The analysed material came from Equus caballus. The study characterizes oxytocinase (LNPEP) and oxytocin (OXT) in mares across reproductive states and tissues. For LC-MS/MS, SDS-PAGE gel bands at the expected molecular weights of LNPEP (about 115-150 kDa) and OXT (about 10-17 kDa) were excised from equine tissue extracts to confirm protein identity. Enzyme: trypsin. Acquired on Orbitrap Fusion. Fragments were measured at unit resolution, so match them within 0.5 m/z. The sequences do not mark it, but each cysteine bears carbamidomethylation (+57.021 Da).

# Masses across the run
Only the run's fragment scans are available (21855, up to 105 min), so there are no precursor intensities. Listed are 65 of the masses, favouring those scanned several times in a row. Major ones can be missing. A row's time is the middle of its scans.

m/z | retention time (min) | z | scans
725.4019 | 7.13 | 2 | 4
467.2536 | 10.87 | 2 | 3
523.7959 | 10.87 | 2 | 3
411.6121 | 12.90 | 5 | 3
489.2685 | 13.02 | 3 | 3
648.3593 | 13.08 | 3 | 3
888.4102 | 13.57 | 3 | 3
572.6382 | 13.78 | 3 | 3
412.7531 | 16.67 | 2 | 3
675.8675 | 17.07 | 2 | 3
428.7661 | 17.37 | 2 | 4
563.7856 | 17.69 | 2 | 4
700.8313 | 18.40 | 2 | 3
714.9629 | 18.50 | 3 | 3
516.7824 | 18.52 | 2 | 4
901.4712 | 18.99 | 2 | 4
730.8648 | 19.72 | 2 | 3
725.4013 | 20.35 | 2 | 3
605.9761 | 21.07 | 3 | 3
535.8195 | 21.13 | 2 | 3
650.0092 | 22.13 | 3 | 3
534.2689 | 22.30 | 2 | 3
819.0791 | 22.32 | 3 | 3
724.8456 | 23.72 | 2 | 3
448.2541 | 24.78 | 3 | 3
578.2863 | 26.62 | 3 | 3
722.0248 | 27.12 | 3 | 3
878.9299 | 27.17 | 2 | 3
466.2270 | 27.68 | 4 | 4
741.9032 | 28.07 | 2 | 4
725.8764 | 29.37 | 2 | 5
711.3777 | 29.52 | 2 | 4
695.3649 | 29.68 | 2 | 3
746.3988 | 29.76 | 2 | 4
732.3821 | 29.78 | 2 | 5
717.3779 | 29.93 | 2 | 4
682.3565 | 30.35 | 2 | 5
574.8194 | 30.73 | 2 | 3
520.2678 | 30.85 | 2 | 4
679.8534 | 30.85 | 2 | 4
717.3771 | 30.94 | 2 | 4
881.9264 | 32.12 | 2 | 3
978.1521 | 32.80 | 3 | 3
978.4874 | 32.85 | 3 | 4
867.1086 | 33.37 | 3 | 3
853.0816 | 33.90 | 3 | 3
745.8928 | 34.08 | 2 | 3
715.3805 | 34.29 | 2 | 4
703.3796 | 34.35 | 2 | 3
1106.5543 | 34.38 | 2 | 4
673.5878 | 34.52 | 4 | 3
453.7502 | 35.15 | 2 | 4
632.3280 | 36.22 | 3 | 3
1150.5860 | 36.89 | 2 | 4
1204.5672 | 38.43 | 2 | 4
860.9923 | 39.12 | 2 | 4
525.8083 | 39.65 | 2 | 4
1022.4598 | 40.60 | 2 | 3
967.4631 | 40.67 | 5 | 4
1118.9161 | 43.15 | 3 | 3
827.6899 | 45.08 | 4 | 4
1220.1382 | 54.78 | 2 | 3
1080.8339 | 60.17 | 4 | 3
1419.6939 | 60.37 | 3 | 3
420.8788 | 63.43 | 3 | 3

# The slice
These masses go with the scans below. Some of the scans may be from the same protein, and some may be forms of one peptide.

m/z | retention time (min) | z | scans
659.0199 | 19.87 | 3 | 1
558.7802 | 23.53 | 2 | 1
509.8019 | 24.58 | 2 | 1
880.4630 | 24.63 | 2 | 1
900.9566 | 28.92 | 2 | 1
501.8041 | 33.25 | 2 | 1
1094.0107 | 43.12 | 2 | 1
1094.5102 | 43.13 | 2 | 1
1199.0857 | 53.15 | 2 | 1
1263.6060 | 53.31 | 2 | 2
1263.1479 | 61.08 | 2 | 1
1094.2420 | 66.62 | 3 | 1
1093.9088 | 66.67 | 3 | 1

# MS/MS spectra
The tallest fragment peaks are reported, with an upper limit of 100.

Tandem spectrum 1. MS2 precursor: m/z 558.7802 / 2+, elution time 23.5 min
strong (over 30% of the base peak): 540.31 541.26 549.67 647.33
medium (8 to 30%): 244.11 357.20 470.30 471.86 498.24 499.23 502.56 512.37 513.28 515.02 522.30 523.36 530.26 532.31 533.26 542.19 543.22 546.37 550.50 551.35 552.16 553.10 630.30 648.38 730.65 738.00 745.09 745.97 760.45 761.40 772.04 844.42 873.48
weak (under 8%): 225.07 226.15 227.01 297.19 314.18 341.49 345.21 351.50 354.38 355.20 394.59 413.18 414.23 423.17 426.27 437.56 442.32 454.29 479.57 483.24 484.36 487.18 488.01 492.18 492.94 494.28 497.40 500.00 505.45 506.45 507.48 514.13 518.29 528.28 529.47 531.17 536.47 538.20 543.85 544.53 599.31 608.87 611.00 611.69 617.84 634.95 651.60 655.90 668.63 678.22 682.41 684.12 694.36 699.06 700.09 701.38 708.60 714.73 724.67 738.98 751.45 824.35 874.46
Proposed sequence: DQLIEDVER
Match probability: 99%
Ions assigned:
- p-H2O++, 549.67
- y5, 647.33
- y7, 873.48
- y6, 760.45
- b4, 470.30
- b2, 244.11
- b3, 357.20
- y5 iso1, 648.38
- y6 iso1, 761.40
- y5-NH3, 630.30
- y7 iso1, 874.46
- b5, 599.31
- y4, 518.29
- b2-NH3, 227.01

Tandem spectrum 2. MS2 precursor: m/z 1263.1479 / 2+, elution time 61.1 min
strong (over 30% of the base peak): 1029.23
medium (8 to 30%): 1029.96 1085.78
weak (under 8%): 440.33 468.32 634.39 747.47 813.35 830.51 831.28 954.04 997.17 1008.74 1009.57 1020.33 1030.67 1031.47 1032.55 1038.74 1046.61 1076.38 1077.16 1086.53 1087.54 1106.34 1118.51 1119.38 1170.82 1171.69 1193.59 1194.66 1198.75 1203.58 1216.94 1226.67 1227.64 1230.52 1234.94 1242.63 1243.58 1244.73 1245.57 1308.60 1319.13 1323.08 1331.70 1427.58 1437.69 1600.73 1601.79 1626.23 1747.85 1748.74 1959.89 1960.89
Proposed sequence: AIGLLPPDFYEDSETEINFLLK picked at isotope +1
Match probability: 99%
Ions assigned:
- y17++, 1029.23
- y18++, 1085.78
- y20++, 1170.82
- b5, 468.32
- y10, 1193.59
- y10 iso1, 1194.66
- y6, 747.47

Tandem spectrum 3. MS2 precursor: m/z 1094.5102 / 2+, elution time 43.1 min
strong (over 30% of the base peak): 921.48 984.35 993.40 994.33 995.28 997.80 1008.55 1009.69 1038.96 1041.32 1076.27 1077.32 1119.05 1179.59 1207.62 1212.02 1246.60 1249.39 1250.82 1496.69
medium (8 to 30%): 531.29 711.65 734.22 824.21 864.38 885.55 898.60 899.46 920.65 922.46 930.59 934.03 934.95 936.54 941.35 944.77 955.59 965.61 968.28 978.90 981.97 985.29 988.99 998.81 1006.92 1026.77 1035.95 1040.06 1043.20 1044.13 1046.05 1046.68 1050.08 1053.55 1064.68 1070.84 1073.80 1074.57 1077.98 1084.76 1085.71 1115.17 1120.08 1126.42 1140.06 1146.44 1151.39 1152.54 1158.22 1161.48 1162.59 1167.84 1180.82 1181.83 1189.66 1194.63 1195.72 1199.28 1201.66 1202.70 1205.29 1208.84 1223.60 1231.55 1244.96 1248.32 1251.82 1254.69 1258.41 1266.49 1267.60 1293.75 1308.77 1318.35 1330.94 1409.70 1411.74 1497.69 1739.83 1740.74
Proposed sequence: NSFVGWSTNWSPYADQSIK picked at isotope +1
Match probability: 90%
Ions assigned:
- y8, 921.48
- y9, 1008.55
- y9 iso1, 1009.69
- y13, 1496.69
- b9, 993.40
- b10, 1179.59
- y8 iso1, 922.46
- b11, 1266.49
- y13 iso1, 1497.69
- y11, 1308.77
- y15, 1739.83
- y10, 1194.63
- b10-H2O, 1161.48
- b11 iso1, 1267.60
- y12, 1409.70
- y15 iso1, 1740.74

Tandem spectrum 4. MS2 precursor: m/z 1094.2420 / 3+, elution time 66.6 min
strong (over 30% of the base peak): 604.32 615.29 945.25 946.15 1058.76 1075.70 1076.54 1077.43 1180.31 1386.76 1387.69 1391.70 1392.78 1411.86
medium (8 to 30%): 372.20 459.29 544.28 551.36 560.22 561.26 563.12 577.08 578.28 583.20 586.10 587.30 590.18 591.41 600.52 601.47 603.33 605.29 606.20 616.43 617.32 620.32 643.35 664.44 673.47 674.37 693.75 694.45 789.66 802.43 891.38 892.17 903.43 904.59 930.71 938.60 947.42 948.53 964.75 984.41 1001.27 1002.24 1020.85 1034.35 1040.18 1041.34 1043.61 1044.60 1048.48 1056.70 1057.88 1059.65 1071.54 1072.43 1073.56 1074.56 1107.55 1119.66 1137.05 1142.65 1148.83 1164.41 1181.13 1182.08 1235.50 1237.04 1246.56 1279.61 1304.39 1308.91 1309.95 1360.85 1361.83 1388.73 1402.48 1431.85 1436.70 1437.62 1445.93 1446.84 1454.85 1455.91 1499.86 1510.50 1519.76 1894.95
Proposed sequence: SAASYALGSISVGN(+0.98)LPEYLPFVLQEITSQPK
Match probability: 90%
Runners-up: SAASYALGSISVGNLPEYLPFVLQEITSQPK picked at isotope +1 (5%)
The 1 Da shift has two readings: isotope or deamidation.
Ions assigned under the best match:
- y16++, 945.25
- y12, 1386.76
- y21++, 1180.31
- y12 iso1, 1387.69
- y18++, 1058.76
- b27++, 1411.86
- b29-H2O++, 1510.50
- b10-H2O, 903.43
- y20++, 1137.05
- b19, 1894.95
- b18++, 891.38
- y4, 459.29
- y5, 560.22
- y7, 802.43
- y9, 1043.61
- y22++, 1237.04
- b10-H2O iso1, 904.59
- y6, 673.47
- b14, 1279.61
- y13, 1499.86
- y9 iso1, 1044.60
- b22++, 1119.66
- y3, 372.20
- b7, 664.44
- b12, 1107.55
- b6, 551.36
- b13, 1164.41
- y10, 1142.65

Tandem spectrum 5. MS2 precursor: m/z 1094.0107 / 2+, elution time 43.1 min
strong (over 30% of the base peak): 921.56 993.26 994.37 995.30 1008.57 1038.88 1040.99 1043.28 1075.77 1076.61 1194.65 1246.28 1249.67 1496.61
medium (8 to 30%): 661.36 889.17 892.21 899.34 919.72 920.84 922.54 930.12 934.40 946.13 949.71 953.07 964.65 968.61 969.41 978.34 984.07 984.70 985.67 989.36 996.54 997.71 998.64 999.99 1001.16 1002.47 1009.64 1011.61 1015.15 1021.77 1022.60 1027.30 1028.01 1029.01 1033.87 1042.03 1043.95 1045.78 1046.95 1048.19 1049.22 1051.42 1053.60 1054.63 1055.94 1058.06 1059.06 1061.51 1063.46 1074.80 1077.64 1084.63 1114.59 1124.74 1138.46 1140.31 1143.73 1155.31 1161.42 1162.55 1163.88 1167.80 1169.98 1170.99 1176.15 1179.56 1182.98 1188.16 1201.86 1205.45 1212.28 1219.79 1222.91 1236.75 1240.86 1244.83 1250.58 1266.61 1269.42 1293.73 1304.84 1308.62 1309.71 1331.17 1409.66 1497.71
Proposed sequence: NSFVGWSTNWSPYADQSIK
Match probability: 90%
Ions assigned:
- y9, 1008.57
- y8, 921.56
- y13, 1496.61
- y10, 1194.65
- y9 iso1, 1009.64
- b10-NH3, 1162.55
- y13 iso1, 1497.71
- b10, 1179.56
- y8 iso1, 922.54
- b11, 1266.61
- y11, 1308.62
- y6, 661.36
- y11 iso1, 1309.71
- y12, 1409.66

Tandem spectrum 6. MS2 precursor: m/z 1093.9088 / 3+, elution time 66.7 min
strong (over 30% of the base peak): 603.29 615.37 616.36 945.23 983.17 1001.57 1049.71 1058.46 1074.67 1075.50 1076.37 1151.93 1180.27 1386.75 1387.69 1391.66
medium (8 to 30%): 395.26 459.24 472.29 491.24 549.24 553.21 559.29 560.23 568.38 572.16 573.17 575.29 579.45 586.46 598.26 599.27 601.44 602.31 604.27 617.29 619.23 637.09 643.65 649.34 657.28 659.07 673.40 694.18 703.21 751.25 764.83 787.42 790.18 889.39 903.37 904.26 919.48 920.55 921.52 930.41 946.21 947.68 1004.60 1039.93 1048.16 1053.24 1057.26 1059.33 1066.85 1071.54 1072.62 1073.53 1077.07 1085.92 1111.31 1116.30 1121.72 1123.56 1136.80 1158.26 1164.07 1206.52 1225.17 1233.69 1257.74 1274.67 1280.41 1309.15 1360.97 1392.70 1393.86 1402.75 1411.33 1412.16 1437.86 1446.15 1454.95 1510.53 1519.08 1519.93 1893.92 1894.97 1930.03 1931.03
Compared with scan 4, the neutral mass is about 1.00 Da lighter. The peaks in common include that scan's y4, y5, y6, y12, y16++, y18++, y20++ and y21++.
Proposed sequence: SAASYALGSISVGNLPEYLPFVLQEITSQPK
Match probability: 90%
Ions assigned:
- y21++, 1180.27
- y16++, 945.23
- y12, 1386.75
- y18-H2O++, 1049.71
- y18++, 1058.46
- y17++, 1001.57
- y12 iso1, 1387.69
- b15, 1391.66
- b10-H2O, 903.37
- b15 iso1, 1392.70
- b27++, 1411.33
- y6, 673.40
- y20++, 1136.80
- y8, 930.41
- b26++, 1360.97
- y5, 560.23
- y24++, 1309.15
- y4, 459.24
- b19 iso1, 1894.97
- b10-H2O iso1, 904.26
- b19, 1893.92
- b28++, 1454.95
- b29++, 1519.08
- b19++, 947.68
- y23++, 1280.41

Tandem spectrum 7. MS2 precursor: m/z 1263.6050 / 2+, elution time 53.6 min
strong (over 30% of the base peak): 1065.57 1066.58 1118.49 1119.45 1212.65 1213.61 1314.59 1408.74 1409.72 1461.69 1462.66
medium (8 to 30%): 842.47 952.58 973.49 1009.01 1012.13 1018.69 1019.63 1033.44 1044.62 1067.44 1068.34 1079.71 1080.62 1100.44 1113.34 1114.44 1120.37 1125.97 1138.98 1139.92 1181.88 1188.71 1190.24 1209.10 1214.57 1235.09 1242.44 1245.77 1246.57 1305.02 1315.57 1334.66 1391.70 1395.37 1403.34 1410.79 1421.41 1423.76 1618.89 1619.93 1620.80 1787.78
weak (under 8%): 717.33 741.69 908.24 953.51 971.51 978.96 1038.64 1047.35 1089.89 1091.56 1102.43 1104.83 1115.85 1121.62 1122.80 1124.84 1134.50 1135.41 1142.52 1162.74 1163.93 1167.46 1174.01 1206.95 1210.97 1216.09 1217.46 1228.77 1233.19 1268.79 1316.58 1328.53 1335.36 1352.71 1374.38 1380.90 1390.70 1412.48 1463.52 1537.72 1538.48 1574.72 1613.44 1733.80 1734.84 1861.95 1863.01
Proposed sequence: SLGLTDDHIIFPVPIDQCIDEE
Match probability: 99%
Ions assigned:
- y9, 1118.49
- b13, 1408.74
- b10, 1065.57
- b13 iso1, 1409.72
- b11, 1212.65
- y12, 1461.69
- y9 iso1, 1119.45
- y11, 1314.59
- y12 iso1, 1462.66
- b10 iso1, 1066.58
- b11 iso1, 1213.61
- y11 iso1, 1315.57
- b15, 1618.89
- b21++, 1190.24
- b15 iso1, 1619.93
- b9, 952.58
- y9-H2O, 1100.44
- b13-H2O, 1390.70
- y10, 1217.46
- b9 iso1, 953.51
- b16, 1733.80
- y13, 1574.72
- b16 iso1, 1734.84
- y7, 908.24
- b17, 1861.95
- b17 iso1, 1863.01

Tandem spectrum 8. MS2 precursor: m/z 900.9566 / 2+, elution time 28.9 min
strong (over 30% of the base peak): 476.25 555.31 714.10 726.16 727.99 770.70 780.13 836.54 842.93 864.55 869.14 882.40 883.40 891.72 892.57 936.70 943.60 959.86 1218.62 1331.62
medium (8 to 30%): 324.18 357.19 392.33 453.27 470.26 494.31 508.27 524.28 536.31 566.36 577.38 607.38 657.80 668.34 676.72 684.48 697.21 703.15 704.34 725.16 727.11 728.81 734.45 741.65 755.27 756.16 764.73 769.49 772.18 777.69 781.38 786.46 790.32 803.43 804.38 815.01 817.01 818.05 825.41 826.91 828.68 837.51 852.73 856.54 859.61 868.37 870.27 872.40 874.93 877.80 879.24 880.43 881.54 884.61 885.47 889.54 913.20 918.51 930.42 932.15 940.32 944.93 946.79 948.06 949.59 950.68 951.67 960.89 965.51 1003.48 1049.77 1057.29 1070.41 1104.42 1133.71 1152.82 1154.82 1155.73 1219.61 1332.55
Proposed sequence: LNEILNTM(+15.99)STIYSTGK
Match probability: 99%
Ions assigned:
- y11, 1218.62
- p-H2O++, 891.72
- y12, 1331.62
- y5, 555.31
- y8, 856.54
- y10, 1104.42
- y6, 668.34
- y9, 1003.48
- b3, 357.19
- y12 iso1, 1332.55
- b7-NH3, 781.38
- y11 iso1, 1219.61
- b4-NH3, 453.27
- b5-NH3, 566.36
- y4, 392.33
- b10, 1133.71
- y7, 769.49
- b4, 470.26

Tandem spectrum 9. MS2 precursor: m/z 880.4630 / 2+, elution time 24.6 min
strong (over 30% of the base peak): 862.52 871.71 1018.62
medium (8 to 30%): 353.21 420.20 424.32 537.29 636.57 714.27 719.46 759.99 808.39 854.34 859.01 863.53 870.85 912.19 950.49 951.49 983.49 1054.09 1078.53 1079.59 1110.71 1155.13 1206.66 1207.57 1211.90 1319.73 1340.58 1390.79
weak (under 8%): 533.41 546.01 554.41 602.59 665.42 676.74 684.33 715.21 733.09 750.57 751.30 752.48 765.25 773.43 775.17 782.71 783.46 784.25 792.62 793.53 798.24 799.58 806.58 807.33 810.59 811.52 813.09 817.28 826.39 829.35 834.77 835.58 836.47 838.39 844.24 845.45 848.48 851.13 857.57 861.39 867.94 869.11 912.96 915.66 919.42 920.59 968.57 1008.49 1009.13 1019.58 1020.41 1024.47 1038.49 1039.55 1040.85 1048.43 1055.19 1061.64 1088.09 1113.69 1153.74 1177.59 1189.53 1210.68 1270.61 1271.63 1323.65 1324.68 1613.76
Proposed sequence: QLQALQQSGSSVLSADK
Match probability: 99%
Ions assigned:
- p-H2O++, 871.71
- y10, 950.49
- y12, 1206.66
- y11, 1078.53
- b4-NH3, 424.32
- y4, 420.20
- b5-NH3, 537.29
- b3-NH3, 353.21
- y13, 1319.73
- y15++, 759.99
- y12 iso1, 1207.57
- y10 iso1, 951.49
- b11-H2O, 1110.71
- y14, 1390.79
- y11 iso1, 1079.59
- y7, 719.46
- y5, 533.41
- b5, 554.41
- b7, 810.59
- y8, 806.58
- b13-NH3, 1323.65
- b13-NH3 iso1, 1324.68
- b16, 1613.76
- b12-NH3, 1210.68
- b6-NH3, 665.42
- b7 iso1, 811.52
- y9-H2O, 845.45
- b10-NH3, 1024.47

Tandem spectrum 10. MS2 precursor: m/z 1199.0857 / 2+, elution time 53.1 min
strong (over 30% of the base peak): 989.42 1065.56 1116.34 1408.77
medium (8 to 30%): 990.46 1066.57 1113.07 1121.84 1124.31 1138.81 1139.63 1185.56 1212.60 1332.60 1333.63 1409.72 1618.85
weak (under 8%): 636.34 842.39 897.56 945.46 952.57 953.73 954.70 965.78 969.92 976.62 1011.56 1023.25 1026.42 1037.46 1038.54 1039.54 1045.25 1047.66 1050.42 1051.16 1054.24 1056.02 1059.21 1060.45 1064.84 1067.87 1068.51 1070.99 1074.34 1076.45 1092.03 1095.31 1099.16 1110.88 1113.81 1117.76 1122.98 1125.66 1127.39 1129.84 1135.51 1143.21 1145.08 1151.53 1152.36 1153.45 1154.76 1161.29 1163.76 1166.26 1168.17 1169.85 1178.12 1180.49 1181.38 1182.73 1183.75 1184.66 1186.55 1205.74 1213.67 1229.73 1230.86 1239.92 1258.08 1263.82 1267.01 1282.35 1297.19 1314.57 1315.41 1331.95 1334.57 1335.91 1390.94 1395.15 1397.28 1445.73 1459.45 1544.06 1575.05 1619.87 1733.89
Compared with scan 7, this peptide measures about 129.04 Da lighter. The peaks in common include scan 7's b9, b10, b11, b13, b15 and b16. Moved by the same mass: scan 7's y9 to 989.42 (y8 here), y11 to 1185.56 (y10 here), y12 to 1332.60 (y11 here), y13 to 1445.73 (y12 here).
Proposed sequence: SLGLTDDHIIFPVPIDQCIDE
Match probability: 99%
Ions assigned:
- y8, 989.42
- b13, 1408.77
- b10, 1065.56
- y11, 1332.60
- b13 iso1, 1409.72
- b10 iso1, 1066.57
- y11 iso1, 1333.63
- b11, 1212.60
- y10, 1185.56
- y8 iso1, 990.46
- b15, 1618.85
- b11 iso1, 1213.67
- b15 iso1, 1619.87
- b9, 952.57
- y10 iso1, 1186.55
- b16, 1733.89
- y12, 1445.73
- y11-H2O, 1314.57

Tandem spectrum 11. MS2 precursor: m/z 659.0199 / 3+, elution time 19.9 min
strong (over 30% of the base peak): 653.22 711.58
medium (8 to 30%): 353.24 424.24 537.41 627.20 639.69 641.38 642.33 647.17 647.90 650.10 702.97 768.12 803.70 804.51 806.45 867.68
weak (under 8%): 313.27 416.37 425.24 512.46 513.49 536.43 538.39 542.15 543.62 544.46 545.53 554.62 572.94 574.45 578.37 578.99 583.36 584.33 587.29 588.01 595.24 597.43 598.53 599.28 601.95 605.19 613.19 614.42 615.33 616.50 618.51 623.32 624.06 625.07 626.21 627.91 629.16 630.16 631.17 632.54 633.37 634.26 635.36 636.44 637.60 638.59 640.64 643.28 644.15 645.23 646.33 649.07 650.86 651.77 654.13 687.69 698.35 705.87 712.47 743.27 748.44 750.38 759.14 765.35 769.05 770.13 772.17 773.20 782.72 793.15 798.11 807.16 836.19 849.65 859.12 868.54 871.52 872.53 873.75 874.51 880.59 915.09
Compared with scan 9, the neutral mass is about 215.13 Da heavier. Moved by the same mass, divided by the ion's charge: scan 9's y4 to 635.36 (y6 here), y5 to 748.44 (y7 here), y15++ to 867.68 (y17++ here).
Proposed sequence: QLQALQQSGSSVLSADKSK
Match probability: 99%
Ions assigned:
- p-H2O+++, 653.22
- y14++, 711.58
- y16++, 803.70
- y13++, 647.17
- y17++, 867.68
- y15++, 768.12
- b4-NH3 or y8++, 424.24
- b3-NH3, 353.24
- b5-NH3, 537.41
- y6, 635.36
- b5-NH3 iso1, 538.39
- y7, 748.44

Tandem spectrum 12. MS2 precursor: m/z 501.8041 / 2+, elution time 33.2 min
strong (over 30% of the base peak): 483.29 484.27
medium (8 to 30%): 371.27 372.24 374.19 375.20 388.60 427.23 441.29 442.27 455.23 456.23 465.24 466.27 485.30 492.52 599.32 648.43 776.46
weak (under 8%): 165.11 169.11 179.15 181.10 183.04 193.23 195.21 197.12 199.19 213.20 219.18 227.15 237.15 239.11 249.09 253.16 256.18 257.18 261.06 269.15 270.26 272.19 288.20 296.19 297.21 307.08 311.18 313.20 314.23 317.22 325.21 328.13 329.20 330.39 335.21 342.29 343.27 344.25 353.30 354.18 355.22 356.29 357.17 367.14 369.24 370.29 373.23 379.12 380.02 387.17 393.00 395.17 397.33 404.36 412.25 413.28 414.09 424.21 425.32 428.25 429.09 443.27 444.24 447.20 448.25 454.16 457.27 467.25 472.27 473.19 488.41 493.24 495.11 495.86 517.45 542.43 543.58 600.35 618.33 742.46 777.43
Proposed sequence: LLQMLSLGK
Match probability: 90%
Ions assigned:
- y7, 776.46
- y7++, 388.60
- y6, 648.43
- b5, 599.32
- y7 iso1, 777.43
- a2, 199.19
- b2, 227.15
- b3, 355.22
- b5 iso1, 600.35
- y3, 317.22

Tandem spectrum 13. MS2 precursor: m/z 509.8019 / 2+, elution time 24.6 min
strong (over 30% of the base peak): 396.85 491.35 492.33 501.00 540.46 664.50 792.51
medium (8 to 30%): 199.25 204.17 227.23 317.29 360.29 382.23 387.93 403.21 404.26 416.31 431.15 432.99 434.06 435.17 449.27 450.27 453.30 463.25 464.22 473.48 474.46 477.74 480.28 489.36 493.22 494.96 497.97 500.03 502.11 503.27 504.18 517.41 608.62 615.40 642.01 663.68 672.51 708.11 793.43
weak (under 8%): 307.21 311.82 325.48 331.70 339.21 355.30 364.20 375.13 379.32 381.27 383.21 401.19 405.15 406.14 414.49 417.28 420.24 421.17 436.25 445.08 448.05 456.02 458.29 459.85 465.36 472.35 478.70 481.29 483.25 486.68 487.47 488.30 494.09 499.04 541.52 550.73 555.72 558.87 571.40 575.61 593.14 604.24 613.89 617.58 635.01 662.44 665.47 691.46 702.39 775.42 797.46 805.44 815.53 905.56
Compared with scan 12, the neutral mass is about 16.00 Da heavier. Recurring here: scan 12's b2, b3 and y3. Moved by the same mass, divided by the ion's charge: that scan's b5 to 615.40, y6 to 664.50, y7 to 792.51, y7++ to 396.85.
Proposed sequence: LLQM(+15.99)LSLGK
Match probability: 99%
Ions assigned:
- y7, 792.51
- y7++, 396.85
- p-H2O++, 501.00
- y6, 664.50
- a2, 199.25
- y7 iso1, 793.43
- b2, 227.23
- y8++, 453.30
- y4, 404.26
- b5, 615.40
- y3, 317.29
- y5, 517.41
- y2, 204.17
- b7, 815.53
- b7-H2O, 797.46
- y6 iso1, 665.47
- y7-NH3, 775.42
- b6, 702.39
- y8, 905.56
- b3, 355.30

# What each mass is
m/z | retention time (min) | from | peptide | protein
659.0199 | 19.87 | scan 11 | QLQALQQSGSSVLSADKSK | ACE2
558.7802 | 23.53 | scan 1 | DQLIEDVER | ACE2
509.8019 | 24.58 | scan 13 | LLQM(+15.99)LSLGK | ACE2
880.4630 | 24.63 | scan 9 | QLQALQQSGSSVLSADK | ACE2
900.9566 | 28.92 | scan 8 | LNEILNTM(+15.99)STIYSTGK | ACE2
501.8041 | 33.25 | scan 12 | LLQMLSLGK | ACE2
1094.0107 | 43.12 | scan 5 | NSFVGWSTNWSPYADQSIK | ACE2
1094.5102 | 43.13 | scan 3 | NSFVGWSTNWSPYADQSIK picked at isotope +1 | ACE2
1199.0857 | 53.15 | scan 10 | SLGLTDDHIIFPVPIDQCIDE | LCN2
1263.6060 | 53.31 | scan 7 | SLGLTDDHIIFPVPIDQCIDEE | LCN2
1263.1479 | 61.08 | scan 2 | AIGLLPPDFYEDSETEINFLLK picked at isotope +1 | ACE2
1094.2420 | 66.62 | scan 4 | SAASYALGSISVGN(+0.98)LPEYLPFVLQEITSQPK | CAND1
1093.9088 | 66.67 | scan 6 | SAASYALGSISVGNLPEYLPFVLQEITSQPK | CAND1

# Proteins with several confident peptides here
- Scans 1, 2, 3, 5, 8, 9, 11, 12 and 13: 7 peptides of Angiotensin-converting enzyme (ACE2, A0A9L0TPT7). These scans cover residues 96-114, 116-131, 220-228, 420-441, 554-562 and 601-619 of its 805 residues.
- Scans 7 and 10: 2 peptides of Lipocalin 2 (LCN2, A0A9L0SLH9). These scans cover residues 286-307 of its 307 residues.